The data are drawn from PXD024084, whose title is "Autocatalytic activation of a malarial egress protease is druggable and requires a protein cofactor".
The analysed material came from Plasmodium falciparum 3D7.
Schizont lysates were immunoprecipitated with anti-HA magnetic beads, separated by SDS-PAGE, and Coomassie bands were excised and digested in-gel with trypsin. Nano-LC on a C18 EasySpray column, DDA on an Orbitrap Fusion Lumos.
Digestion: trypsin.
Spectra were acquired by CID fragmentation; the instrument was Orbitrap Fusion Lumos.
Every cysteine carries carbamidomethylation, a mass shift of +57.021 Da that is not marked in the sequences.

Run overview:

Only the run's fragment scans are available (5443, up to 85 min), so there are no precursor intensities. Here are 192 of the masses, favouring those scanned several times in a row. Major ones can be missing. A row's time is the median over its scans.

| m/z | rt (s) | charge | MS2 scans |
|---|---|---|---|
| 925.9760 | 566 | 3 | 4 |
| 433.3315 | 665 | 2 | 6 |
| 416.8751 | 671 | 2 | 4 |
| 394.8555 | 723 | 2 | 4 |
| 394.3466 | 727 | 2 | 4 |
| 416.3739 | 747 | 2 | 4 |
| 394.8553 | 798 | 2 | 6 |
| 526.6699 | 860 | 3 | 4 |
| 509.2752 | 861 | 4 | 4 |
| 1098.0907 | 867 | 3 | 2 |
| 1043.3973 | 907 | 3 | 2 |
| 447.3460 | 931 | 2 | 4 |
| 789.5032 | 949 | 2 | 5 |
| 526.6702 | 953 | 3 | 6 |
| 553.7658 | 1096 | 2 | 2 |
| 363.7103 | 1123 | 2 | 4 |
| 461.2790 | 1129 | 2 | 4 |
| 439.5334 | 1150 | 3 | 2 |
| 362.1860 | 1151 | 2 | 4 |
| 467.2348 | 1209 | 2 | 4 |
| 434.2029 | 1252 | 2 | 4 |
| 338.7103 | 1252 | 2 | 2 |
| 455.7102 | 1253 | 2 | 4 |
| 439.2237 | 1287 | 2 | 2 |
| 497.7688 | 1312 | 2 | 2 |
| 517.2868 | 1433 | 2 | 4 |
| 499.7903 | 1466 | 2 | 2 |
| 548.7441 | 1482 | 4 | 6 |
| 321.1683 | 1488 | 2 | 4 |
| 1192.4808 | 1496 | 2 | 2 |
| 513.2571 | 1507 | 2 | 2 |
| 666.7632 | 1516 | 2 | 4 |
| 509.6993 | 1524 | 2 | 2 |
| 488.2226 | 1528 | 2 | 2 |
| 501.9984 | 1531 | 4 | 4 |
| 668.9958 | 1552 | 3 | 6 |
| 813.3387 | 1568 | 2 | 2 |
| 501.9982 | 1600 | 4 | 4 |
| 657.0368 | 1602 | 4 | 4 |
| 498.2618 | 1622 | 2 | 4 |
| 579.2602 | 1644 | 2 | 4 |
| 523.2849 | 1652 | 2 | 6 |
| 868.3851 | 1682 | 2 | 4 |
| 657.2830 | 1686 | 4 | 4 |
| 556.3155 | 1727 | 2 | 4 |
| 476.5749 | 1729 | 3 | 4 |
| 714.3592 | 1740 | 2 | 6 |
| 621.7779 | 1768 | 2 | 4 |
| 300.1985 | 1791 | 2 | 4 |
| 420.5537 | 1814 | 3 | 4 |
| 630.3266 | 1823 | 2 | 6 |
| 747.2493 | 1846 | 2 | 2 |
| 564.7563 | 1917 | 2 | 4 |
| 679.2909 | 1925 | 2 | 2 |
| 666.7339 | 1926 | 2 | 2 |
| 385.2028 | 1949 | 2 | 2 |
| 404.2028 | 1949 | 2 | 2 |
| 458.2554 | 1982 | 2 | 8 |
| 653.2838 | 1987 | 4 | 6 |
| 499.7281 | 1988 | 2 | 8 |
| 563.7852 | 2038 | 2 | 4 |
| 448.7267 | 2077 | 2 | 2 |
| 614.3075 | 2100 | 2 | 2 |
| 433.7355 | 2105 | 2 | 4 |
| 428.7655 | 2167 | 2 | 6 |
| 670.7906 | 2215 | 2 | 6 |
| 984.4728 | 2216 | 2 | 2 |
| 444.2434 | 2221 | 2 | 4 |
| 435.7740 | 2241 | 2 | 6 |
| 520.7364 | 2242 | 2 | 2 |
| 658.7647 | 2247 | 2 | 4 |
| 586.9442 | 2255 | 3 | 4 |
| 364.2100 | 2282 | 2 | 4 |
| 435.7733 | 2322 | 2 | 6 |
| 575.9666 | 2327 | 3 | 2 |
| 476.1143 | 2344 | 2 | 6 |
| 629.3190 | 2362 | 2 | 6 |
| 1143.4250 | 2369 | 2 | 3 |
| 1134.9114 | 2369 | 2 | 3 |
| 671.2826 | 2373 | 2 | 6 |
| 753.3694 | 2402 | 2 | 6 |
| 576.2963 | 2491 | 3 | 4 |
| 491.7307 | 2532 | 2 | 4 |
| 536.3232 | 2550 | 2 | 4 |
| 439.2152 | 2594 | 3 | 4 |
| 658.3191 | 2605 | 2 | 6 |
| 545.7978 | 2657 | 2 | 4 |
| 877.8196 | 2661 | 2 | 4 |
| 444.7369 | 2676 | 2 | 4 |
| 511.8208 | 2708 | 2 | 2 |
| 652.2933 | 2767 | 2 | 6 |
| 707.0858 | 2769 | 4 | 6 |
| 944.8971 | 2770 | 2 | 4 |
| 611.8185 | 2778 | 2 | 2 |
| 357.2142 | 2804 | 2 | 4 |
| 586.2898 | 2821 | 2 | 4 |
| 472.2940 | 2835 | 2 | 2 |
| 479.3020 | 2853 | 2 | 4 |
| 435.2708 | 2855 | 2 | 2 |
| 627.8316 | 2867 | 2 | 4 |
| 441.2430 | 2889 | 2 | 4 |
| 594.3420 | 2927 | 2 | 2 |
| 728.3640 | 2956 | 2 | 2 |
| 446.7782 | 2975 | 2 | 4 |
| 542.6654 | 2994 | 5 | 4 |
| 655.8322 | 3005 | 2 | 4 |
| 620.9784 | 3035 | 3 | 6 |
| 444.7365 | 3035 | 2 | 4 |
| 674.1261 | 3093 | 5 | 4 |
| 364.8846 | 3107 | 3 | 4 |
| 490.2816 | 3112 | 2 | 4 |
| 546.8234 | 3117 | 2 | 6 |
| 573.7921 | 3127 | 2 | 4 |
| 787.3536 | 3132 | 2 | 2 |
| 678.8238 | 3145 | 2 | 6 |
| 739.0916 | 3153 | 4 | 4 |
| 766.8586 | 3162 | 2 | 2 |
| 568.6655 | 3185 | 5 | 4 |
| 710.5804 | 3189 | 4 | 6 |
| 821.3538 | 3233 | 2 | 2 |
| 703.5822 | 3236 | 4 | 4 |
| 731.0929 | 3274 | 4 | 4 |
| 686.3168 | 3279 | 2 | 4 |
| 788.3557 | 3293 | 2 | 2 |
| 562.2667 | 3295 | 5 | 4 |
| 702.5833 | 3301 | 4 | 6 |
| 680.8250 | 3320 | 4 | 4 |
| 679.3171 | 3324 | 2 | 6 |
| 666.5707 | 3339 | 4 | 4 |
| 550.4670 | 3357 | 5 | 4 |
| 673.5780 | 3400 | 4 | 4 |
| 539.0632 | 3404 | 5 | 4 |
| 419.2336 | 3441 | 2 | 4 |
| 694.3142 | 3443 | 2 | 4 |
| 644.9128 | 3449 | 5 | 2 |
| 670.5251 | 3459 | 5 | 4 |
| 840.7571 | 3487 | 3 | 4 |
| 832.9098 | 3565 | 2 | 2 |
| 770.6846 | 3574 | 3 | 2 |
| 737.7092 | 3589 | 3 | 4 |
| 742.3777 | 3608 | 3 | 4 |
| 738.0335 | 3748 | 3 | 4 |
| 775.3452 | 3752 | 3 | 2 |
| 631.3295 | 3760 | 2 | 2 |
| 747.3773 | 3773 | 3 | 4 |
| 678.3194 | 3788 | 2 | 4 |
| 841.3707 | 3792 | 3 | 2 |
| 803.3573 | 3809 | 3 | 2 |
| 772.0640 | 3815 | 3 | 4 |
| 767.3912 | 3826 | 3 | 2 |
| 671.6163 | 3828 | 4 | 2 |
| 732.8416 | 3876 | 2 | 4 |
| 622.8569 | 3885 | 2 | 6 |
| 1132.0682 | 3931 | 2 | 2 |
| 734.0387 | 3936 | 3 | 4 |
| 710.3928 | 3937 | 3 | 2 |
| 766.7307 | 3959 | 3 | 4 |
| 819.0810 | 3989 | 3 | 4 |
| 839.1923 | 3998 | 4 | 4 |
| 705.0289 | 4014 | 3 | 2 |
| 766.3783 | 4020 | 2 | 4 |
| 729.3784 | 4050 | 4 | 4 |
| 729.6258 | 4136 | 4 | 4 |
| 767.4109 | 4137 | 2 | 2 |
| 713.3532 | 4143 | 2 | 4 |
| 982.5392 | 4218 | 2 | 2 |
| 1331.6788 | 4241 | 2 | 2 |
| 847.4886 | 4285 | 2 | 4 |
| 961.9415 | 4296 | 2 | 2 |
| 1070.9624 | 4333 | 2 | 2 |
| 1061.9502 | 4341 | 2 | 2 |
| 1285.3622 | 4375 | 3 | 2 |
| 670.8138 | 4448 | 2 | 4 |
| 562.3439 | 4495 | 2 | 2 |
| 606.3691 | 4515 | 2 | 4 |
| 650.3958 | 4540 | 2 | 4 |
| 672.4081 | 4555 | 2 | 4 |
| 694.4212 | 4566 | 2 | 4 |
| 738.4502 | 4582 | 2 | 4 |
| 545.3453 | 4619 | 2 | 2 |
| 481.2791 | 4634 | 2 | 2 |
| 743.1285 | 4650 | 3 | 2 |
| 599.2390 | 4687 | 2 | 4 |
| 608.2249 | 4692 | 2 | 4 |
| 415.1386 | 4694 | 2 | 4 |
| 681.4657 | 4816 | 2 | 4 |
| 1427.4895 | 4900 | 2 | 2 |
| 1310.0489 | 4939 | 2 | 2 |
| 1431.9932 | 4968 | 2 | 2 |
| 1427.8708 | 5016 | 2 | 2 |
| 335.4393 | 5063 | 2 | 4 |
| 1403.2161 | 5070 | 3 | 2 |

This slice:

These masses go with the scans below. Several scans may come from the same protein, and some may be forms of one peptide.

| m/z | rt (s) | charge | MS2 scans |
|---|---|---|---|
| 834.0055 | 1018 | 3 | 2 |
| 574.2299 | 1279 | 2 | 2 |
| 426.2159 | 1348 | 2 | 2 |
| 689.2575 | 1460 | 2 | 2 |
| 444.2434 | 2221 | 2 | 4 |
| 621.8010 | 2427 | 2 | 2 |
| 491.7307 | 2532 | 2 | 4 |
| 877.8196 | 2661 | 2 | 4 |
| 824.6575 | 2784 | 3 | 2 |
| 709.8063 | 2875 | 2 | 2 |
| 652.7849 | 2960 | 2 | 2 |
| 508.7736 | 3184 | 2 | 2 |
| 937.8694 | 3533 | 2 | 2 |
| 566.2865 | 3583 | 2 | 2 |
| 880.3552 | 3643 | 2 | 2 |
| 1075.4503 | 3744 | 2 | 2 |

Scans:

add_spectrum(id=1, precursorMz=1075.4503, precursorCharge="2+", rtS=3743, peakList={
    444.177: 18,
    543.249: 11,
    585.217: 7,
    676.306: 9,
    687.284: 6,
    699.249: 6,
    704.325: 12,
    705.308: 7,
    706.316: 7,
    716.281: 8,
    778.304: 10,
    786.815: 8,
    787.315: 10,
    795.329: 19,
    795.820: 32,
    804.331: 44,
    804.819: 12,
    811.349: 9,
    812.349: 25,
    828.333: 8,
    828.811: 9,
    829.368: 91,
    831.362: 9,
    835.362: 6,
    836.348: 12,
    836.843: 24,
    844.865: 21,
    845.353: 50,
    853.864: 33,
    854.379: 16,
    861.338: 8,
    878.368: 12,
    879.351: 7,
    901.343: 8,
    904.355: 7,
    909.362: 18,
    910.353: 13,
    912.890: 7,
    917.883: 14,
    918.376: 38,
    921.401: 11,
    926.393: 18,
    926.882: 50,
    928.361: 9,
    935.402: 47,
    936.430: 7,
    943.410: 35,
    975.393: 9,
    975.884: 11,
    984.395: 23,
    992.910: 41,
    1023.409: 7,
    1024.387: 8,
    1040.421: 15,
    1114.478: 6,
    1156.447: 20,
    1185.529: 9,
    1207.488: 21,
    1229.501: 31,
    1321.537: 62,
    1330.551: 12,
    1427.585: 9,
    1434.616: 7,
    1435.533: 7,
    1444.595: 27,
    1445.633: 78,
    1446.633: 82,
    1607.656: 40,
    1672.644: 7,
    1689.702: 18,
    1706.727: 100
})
First choice: KDDENNINNGDTNYVYDF
Estimated probability: 99%
Matched peaks: 444.177 is y3 | 543.249 is y4 | 585.217 is b5-17 | 706.316 is y5 | 716.281 is b6 | 795.329 is b14-18^2+ | 795.820 is b14-17^2+ | 804.331 is b14^2+ | 811.349 is b7-18 | 812.349 is b7-17 | 829.368 is b7 | 844.865 is b15-18^2+ | 845.353 is b15-17^2+ | 853.864 is b15^2+ | 921.401 is y7 | 926.393 is b8-17 | 926.882 is b16-17^2+ | 935.402 is b16^2+ | 943.410 is b8 | 984.395 is b17-17^2+ | 992.910 is b17^2+ | 1040.421 is b9-17 | 1114.478 is b10 | 1207.488 is y10 | 1229.501 is b11 | 1321.537 is y11 | 1330.551 is b12 | 1434.616 is y12 | 1444.595 is b13 | 1607.656 is b14 | 1689.702 is b15-17 | 1706.727 is b15

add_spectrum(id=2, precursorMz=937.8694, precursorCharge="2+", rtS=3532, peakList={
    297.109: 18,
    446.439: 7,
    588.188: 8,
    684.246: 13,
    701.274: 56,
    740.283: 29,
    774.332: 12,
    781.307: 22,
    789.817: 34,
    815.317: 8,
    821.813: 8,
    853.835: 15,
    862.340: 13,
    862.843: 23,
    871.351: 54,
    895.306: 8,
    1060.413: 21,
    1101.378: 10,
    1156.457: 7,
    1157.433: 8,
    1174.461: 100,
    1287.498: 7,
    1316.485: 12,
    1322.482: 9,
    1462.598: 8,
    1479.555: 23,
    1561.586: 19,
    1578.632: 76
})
First choice: DDENNINNGDTNYVYD
Estimated probability: 90%
Matched peaks: 297.109 is y2 | 588.188 is b5 | 684.246 is b6-17 | 701.274 is b6 | 774.332 is y6 | 815.317 is b7 | 871.351 is y7-18 | 1060.413 is y9 | 1156.457 is y10-18 | 1157.433 is y10-17 | 1174.461 is y10 | 1316.485 is b12 | 1479.555 is b13 | 1561.586 is b14-17 | 1578.632 is b14

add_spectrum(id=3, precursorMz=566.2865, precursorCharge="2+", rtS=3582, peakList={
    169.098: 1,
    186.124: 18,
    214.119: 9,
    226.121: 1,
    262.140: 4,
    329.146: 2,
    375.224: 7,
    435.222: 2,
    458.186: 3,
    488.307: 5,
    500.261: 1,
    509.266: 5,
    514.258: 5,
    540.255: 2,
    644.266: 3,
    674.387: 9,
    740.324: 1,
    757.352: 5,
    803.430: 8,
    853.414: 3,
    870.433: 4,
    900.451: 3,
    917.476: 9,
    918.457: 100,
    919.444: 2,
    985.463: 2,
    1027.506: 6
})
First choice: NVDEWILN[+0.9840]K
Estimated probability: 99%
Matched peaks: 186.124 is a2 | 214.119 is b2 | 262.140 is y2 | 329.146 is b3 | 375.224 is y3 | 458.186 is b4 | 488.307 is y4 | 500.261 is y8-18^2+ | 509.266 is y8^2+ | 644.266 is b5 | 674.387 is y5 | 740.324 is b6-17 | 757.352 is b6 | 803.430 is y6 | 853.414 is b7-17 | 870.433 is b7 | 900.451 is y7-18 | 918.457 is y7 | 985.463 is b8

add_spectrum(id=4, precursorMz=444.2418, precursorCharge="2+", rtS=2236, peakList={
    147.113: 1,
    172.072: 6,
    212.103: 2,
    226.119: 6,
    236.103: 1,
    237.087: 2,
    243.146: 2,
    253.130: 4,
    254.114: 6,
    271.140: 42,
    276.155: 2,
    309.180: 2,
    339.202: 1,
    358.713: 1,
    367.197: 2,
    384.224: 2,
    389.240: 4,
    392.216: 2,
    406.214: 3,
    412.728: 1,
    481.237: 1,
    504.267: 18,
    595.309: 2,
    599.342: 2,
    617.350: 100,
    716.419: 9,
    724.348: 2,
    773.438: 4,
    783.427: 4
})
First choice: NGVIDLEK
Estimated probability: 90%
Matched peaks: 147.113 is y1 | 172.072 is b2 | 243.146 is a3 | 253.130 is b3-18 | 254.114 is b3-17 | 271.140 is b3 | 276.155 is y2 | 309.180 is y5^2+ | 358.713 is y6^2+ | 367.197 is b4-17 | 384.224 is b4 | 389.240 is y3 | 481.237 is b5-18 | 504.267 is y4 | 595.309 is b6-17 | 599.342 is y5-18 | 617.350 is y5 | 716.419 is y6 | 724.348 is b7-17 | 773.438 is y7

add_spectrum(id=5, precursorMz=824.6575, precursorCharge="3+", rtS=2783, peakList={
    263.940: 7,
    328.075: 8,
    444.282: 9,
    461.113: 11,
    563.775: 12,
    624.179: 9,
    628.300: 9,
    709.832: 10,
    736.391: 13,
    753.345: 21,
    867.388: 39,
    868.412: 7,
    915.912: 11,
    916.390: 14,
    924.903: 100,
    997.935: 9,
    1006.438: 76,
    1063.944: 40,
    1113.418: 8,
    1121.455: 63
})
First choice: DDDDYDNNSYEKDM[+15.9949]YESPIK
Estimated probability: 99%
Matched peaks: 328.075 is b3-18 | 444.282 is y4 | 461.113 is b4 | 563.775 is y9^2+ | 624.179 is b5 | 628.300 is y10^2+ | 709.832 is y11^2+ | 736.391 is y6 | 753.345 is y12^2+ | 867.388 is y14^2+ | 916.390 is y15-17^2+ | 924.903 is y15^2+ | 997.935 is y16-17^2+ | 1006.438 is y16^2+ | 1063.944 is y17^2+ | 1121.455 is y18^2+

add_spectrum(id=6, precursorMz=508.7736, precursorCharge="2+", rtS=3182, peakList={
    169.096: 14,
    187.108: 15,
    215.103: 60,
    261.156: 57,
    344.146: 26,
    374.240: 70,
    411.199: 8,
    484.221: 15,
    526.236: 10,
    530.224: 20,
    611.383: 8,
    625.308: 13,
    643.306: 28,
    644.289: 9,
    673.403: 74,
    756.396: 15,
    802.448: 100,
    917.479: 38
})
First choice: VDEWILNK
Estimated probability: 99%
Matched peaks: 187.108 is a2 | 215.103 is b2 | 261.156 is y2 | 344.146 is b3 | 374.240 is y3 | 530.224 is b4 | 643.306 is b5 | 673.403 is y5 | 756.396 is b6 | 802.448 is y6 | 917.479 is y7

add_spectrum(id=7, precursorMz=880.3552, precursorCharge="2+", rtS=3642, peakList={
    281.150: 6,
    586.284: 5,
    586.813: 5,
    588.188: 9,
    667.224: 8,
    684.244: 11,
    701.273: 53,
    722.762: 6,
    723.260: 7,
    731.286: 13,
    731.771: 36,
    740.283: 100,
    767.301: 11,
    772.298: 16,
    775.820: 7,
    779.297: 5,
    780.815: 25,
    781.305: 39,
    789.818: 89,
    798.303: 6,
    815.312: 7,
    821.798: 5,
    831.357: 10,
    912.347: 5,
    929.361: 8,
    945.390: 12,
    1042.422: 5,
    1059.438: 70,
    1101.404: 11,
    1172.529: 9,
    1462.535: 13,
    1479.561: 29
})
Against scan 2, this peptide measures about 115.03 Da lighter. Shared peaks include scan 2's b5, b6, b7 and b13. Moved by the same mass: that scan's y9 to 945.390 (y8 here), y10 to 1059.438 (y9 here).
First choice: DDENNINNGDTNYVY
Estimated probability: 90%
Matched peaks: 281.150 is y2 | 588.188 is b5 | 684.244 is b6-17 | 701.273 is b6 | 815.312 is b7 | 831.357 is y7 | 929.361 is b8 | 945.390 is y8 | 1042.422 is y9-17 | 1059.438 is y9 | 1101.404 is b10 | 1172.529 is y10 | 1462.535 is b13-17 | 1479.561 is b13

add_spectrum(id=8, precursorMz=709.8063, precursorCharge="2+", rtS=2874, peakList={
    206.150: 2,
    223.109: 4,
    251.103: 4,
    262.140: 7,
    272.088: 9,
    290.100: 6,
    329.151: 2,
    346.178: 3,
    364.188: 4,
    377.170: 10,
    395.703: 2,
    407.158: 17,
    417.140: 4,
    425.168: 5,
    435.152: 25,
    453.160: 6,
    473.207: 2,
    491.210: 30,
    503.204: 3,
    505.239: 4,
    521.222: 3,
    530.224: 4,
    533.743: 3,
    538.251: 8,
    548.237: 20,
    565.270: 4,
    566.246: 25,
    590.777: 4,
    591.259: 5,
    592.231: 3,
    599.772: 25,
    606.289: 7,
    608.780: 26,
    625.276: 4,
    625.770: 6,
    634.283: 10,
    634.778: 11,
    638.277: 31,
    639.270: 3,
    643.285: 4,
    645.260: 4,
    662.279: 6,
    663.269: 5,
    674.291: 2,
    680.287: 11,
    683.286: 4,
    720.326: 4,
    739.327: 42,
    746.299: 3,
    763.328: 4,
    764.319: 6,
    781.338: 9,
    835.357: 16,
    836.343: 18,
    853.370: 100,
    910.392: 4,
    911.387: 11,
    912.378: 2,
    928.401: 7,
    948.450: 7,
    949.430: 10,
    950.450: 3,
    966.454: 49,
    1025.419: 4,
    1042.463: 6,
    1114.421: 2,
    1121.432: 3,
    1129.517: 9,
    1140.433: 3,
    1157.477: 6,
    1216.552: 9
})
First choice: SDSYLNTFNDKD
Estimated probability: 99%
Matched peaks: 223.109 is internal SY-28 | 251.103 is internal SY | 262.140 is y2 | 272.088 is b3-18 | 290.100 is b3 | 346.178 is internal SYL-18 | 364.188 is internal SYL | 377.170 is y3 | 425.168 is a4 | 435.152 is b4-18 | 453.160 is b4 | 491.210 is y4 | 505.239 is internal FNDK | 538.251 is a5 | 548.237 is b5-18 | 565.270 is y9^2+ | 566.246 is b5 | 599.772 is y10-18^2+ | 608.780 is y10^2+ | 634.283 is b11-18^2+ | 634.778 is b11-17^2+ | 638.277 is y5 | 643.285 is b11^2+ | 662.279 is b6-18 | 663.269 is b6-17 | 680.287 is b6 | 739.327 is y6 | 763.328 is b7-18 | 764.319 is b7-17 | 781.338 is b7 | 835.357 is y7-18 | 836.343 is y7-17 | 853.370 is y7 | 910.392 is b8-18 | 911.387 is b8-17 | 928.401 is b8 | 948.450 is y8-18 | 949.430 is y8-17 | 966.454 is y8 | 1025.419 is b9-17 | 1042.463 is b9 | 1129.517 is y9 | 1157.477 is b10 | 1216.552 is y10

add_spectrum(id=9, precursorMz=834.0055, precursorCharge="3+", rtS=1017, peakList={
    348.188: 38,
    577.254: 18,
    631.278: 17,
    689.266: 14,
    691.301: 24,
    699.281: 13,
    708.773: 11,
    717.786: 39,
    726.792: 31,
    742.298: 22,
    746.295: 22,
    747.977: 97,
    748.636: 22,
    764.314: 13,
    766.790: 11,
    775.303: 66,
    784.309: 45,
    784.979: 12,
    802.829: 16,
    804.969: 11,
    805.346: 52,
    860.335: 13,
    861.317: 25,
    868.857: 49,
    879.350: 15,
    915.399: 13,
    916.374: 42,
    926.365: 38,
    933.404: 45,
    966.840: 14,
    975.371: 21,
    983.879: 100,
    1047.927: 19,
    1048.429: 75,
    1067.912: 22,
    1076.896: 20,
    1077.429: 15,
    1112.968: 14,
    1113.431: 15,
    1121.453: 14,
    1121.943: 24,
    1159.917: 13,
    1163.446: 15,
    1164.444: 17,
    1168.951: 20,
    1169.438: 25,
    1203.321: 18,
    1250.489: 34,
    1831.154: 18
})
First choice: EEFKN[+0.9840]DDKENSDDQNNNDSNK
Estimated probability: 99%
Matched peaks: 348.188 is y3 | 577.254 is y5 | 631.278 is b5-18 | 691.301 is y6 | 717.786 is b12-18^2+ | 726.792 is b12^2+ | 746.295 is b6-18 | 747.977 is y19^3+ | 764.314 is b6 | 775.303 is b13-18^2+ | 784.309 is b13^2+ | 802.829 is y14-17^2+ | 805.346 is y7 | 860.335 is y15-17^2+ | 868.857 is y15^2+ | 915.399 is y8-18 | 916.374 is y8-17 | 926.365 is y16^2+ | 933.404 is y8 | 975.371 is y17-17^2+ | 983.879 is y17^2+ | 1047.927 is y18^2+ | 1048.429 is y9 | 1067.912 is b18-18^2+ | 1121.453 is y19^2+ | 1163.446 is y10 | 1164.444 is y10 isotope | 1250.489 is y11

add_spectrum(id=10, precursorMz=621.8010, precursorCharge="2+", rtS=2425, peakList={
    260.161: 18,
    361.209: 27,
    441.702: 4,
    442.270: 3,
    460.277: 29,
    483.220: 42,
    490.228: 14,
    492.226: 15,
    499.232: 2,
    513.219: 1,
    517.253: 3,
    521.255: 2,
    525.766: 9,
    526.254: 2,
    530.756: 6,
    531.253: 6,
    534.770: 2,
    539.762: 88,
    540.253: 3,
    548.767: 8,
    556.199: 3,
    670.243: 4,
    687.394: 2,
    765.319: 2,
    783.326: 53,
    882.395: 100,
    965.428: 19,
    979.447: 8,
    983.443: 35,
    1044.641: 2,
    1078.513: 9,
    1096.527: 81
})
First choice: SHSDENIVTLQ
Estimated probability: 99%
Matched peaks: 260.161 is y2 | 361.209 is y3 | 441.702 is b8^2+ | 442.270 is y4-18 | 460.277 is y4 | 483.220 is b9-18^2+ | 492.226 is b9^2+ | 539.762 is b10-18^2+ | 540.253 is b10-17^2+ | 548.767 is b10^2+ | 556.199 is b5 | 670.243 is b6 | 765.319 is b7-18 | 783.326 is b7 | 882.395 is b8 | 965.428 is b9-18 | 983.443 is b9 | 1078.513 is b10-18 | 1096.527 is b10

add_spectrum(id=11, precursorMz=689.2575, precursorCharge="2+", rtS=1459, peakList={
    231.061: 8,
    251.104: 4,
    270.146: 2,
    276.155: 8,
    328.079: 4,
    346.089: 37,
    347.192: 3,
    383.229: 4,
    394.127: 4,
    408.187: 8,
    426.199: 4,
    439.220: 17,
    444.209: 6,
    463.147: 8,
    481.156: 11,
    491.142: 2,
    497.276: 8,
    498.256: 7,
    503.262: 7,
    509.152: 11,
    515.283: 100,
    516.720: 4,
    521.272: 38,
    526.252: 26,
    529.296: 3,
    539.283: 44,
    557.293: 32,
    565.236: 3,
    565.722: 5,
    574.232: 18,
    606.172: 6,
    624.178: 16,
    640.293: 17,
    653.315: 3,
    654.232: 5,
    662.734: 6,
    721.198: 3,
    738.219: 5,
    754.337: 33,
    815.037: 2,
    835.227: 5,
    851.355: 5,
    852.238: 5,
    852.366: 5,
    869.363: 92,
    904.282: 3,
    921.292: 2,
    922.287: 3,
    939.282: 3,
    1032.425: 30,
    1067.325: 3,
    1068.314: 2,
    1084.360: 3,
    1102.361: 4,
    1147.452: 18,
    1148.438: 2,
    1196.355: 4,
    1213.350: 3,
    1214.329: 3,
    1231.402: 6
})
First choice: DDDYDNNSYEK
Estimated probability: 99%
Matched peaks: 231.061 is b2 | 251.104 is internal SY | 276.155 is y2 | 328.079 is b3-18 | 346.089 is b3 | 394.127 is internal DDY | 439.220 is y3 | 481.156 is a4 | 491.142 is b4-18 | 509.152 is b4 | 516.720 is y8^2+ | 526.252 is y4 | 565.722 is y9-17^2+ | 574.232 is y9^2+ | 606.172 is b5-18 | 624.178 is b5 | 640.293 is y5 | 721.198 is b6-17 | 738.219 is b6 | 754.337 is y6 | 851.355 is y7-18 | 869.363 is y7 | 921.292 is b8-18 | 922.287 is b8-18 isotope | 1032.425 is y8 | 1084.360 is b9-18 | 1102.361 is b9 | 1147.452 is y9 | 1231.402 is b10

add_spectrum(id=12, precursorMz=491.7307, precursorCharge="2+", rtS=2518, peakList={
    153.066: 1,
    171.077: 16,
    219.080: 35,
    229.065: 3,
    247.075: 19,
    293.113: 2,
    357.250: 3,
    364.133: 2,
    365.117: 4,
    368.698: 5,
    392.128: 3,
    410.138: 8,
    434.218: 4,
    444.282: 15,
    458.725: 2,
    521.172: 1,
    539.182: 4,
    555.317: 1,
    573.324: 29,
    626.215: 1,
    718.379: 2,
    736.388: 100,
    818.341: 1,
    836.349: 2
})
First choice: DMYESPIK
Estimated probability: 99%
Matched peaks: 219.080 is a2 | 229.065 is b2-18 | 247.075 is b2 | 293.113 is internal YE | 357.250 is y3 | 368.698 is y6^2+ | 392.128 is b3-18 | 410.138 is b3 | 434.218 is y7^2+ | 444.282 is y4 | 521.172 is b4-18 | 539.182 is b4 | 555.317 is y5-18 | 573.324 is y5 | 626.215 is b5 | 718.379 is y6-18 | 736.388 is y6 | 818.341 is b7-18 | 836.349 is b7

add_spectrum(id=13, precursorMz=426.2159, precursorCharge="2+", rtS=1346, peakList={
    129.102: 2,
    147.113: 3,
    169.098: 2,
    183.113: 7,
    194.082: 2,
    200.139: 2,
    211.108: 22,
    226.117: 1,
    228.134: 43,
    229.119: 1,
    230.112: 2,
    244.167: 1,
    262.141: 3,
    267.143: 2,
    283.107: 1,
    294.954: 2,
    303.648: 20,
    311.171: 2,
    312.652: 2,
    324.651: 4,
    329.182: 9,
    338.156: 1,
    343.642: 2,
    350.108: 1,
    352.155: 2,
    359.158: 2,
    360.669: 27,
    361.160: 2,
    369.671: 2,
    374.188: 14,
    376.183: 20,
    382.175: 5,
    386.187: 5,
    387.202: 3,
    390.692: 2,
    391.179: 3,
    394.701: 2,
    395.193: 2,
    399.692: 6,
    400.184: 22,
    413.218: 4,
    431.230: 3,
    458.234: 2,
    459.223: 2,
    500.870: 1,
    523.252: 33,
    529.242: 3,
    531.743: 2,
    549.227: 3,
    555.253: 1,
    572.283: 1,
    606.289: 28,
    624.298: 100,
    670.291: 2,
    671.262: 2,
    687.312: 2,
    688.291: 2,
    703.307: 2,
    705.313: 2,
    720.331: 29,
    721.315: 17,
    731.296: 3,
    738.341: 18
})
First choice: LNTFNDK
Estimated probability: 99%
Matched peaks: 129.102 is y1-18 | 147.113 is y1 | 200.139 is a2 | 211.108 is b2-17 | 228.134 is b2 | 262.141 is y2 | 303.648 is y5-18^2+ | 311.171 is b3-18 | 312.652 is y5^2+ | 329.182 is b3 | 359.158 is y3-17 | 360.669 is y6-18^2+ | 361.160 is y6-17^2+ | 369.671 is y6^2+ | 376.183 is y3 | 459.223 is b4-17 | 523.252 is y4 | 572.283 is b5-18 | 606.289 is y5-18 | 624.298 is y5 | 687.312 is b6-18 | 688.291 is b6-17 | 720.331 is y6-18 | 721.315 is y6-17 | 738.341 is y6

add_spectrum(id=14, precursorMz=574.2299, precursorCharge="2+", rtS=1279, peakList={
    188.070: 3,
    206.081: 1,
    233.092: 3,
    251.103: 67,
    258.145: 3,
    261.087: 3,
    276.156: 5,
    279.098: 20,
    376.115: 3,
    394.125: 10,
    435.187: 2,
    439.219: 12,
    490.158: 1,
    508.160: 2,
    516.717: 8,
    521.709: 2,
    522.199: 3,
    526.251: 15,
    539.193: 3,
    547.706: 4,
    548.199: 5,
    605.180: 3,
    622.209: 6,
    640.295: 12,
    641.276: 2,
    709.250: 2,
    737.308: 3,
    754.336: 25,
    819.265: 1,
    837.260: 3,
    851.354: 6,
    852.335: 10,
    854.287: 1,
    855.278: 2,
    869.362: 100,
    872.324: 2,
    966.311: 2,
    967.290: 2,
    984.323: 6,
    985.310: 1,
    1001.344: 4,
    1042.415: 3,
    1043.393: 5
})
Against scan 11, the neutral mass is about 230.06 Da lighter. Shared peaks include that scan's y2, y3, y4, y5, y6, y7 and y8^2+. Moved by the same mass: scan 11's b4 to 279.098 (b2 here), b5 to 394.125 (b3 here), b10 to 1001.344 (b8 here).
First choice: DYDNNSYEK
Estimated probability: 99%
Matched peaks: 251.103 is a2 | 258.145 is y2-18 | 261.087 is b2-18 | 276.156 is y2 | 279.098 is b2 | 376.115 is b3-18 | 394.125 is b3 | 435.187 is y7^2+ | 439.219 is y3 | 490.158 is b4-18 | 516.717 is y8^2+ | 526.251 is y4 | 605.180 is b5-17 | 622.209 is b5 | 640.295 is y5 | 737.308 is y6-17 | 754.336 is y6 | 851.354 is y7-18 | 852.335 is y7-17 | 855.278 is b7-17 | 869.362 is y7 | 984.323 is b8-17 | 1001.344 is b8

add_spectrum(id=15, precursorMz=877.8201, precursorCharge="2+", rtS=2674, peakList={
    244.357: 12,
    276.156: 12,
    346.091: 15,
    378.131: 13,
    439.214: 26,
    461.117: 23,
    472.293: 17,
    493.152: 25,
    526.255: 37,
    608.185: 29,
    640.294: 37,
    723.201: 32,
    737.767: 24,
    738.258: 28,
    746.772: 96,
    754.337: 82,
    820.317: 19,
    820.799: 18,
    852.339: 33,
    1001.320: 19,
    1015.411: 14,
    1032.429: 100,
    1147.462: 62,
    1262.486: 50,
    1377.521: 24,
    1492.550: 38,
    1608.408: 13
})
Against scan 11, the neutral mass is about 377.13 Da heavier. The peaks in common include that scan's y2, y3, y4, y5, y6, y8 and y9. Moved by the same mass: scan 11's b2 to 608.185 (b5 here), b3 to 723.201 (b6 here), b5 to 1001.320 (b8 here).
First choice: DFDDDDYDNNSYEK
Estimated probability: 99%
Matched peaks: 276.156 is y2 | 346.091 is internal DDD | 378.131 is b3 | 439.214 is y3 | 461.117 is internal DDDD | 493.152 is b4 | 526.255 is y4 | 608.185 is b5 | 640.294 is y5 | 723.201 is b6 | 737.767 is y12-18^2+ | 738.258 is y12-17^2+ | 746.772 is y12^2+ | 754.337 is y6 | 820.317 is y13^2+ | 852.339 is y7-17 | 1001.320 is b8 | 1015.411 is y8-17 | 1032.429 is y8 | 1147.462 is y9 | 1262.486 is y10 | 1377.521 is y11 | 1492.550 is y12

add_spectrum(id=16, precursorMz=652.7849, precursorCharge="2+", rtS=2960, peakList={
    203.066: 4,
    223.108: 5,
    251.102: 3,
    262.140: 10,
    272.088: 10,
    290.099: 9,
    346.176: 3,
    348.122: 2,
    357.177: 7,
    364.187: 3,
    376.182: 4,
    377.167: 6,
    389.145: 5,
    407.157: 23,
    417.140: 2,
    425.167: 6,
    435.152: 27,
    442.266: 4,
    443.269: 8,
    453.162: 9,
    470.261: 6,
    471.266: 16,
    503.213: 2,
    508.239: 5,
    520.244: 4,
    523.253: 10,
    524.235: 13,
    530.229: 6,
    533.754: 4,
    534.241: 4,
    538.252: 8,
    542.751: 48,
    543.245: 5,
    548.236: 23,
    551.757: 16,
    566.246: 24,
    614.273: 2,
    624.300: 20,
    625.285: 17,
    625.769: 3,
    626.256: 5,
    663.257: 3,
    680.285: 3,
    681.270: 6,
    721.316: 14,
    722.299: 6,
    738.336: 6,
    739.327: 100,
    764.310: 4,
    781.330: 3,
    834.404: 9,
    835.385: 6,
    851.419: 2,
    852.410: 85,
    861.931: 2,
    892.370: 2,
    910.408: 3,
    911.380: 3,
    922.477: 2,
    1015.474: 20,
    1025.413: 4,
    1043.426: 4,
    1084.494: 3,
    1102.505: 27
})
Compared with scan 8, the neutral mass is about 114.04 Da lighter. Shared peaks include that scan's b3, b4, b5, b6 and b7. Shifted by that mass: scan 8's b10 to 1043.426 (b9 here), y4 to 377.167 (y3 here), y5 to 524.235 (y4 here), y6 to 625.285 (y5 here), y7 to 739.327 (y6 here).
First choice: SDSYLNTFN[+0.9840]DK
Estimated probability: 90%
Lower-ranked matches: SDSYLN[+0.9840]TFNDK (5%)
Matched peaks (best match): 203.066 is b2 | 223.108 is internal SY-28 | 251.102 is internal SY | 262.140 is y2 | 272.088 is b3-18 | 290.099 is b3 | 346.176 is internal SYL-18 | 364.187 is internal SYL | 377.167 is y3 | 425.167 is a4 | 435.152 is b4-18 | 453.162 is b4 | 508.239 is y8^2+ | 524.235 is y4 | 538.252 is a5 | 542.751 is y9-18^2+ | 543.245 is y9-17^2+ | 548.236 is b5-18 | 551.757 is y9^2+ | 566.246 is b5 | 625.285 is y5 | 663.257 is b6-17 | 680.285 is b6 | 721.316 is y6-18 | 722.299 is y6-17 | 739.327 is y6 | 764.310 is b7-17 | 781.330 is b7 | 834.404 is y7-18 | 835.385 is y7-17 | 852.410 is y7 | 911.380 is b8-17 | 1015.474 is y8 | 1025.413 is b9-18 | 1043.426 is b9 | 1084.494 is y9-18 | 1102.505 is y9

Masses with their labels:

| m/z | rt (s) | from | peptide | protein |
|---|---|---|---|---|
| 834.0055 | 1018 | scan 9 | EEFKN[+0.9840]DDKENSDDQNNNDSNK | SERA6 |
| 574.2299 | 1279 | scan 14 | DYDNNSYEK | SERA6 |
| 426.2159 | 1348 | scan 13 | LNTFNDK | SERA6 |
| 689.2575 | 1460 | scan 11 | DDDYDNNSYEK | SERA6 |
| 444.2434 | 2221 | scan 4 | NGVIDLEK | SERA6 |
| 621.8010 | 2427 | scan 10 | SHSDENIVTLQ | SERA6 |
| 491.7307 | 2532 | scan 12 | DMYESPIK | SERA6 |
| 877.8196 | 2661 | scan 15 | DFDDDDYDNNSYEK | SERA6 |
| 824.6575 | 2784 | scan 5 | DDDDYDNNSYEKDM[+15.9949]YESPIK | SERA6 |
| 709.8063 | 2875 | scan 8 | SDSYLNTFNDKD | SERA6 |
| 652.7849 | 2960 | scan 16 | SDSYLNTFN[+0.9840]DK (site uncertain) | SERA6 |
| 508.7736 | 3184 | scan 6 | VDEWILNK | SERA6 |
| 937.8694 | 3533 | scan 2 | DDENNINNGDTNYVYD | SERA6 |
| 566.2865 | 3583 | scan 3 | NVDEWILN[+0.9840]K | SERA6 |
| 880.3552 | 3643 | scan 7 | DDENNINNGDTNYVY | SERA6 |
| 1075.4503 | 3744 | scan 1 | KDDENNINNGDTNYVYDF | SERA6 |

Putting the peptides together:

- Scans 1, 2, 3, 4, 5, 6, 7, 8, 9, 10, 11, 12, 13, 14, 15 and 16: 16 peptides of Serine-repeat antigen protein 6 (SERA6, Q9TY96). These scans cover residues 456-466, 478-486, 503-514, 528-586 and 590-597 of its 1031 residues.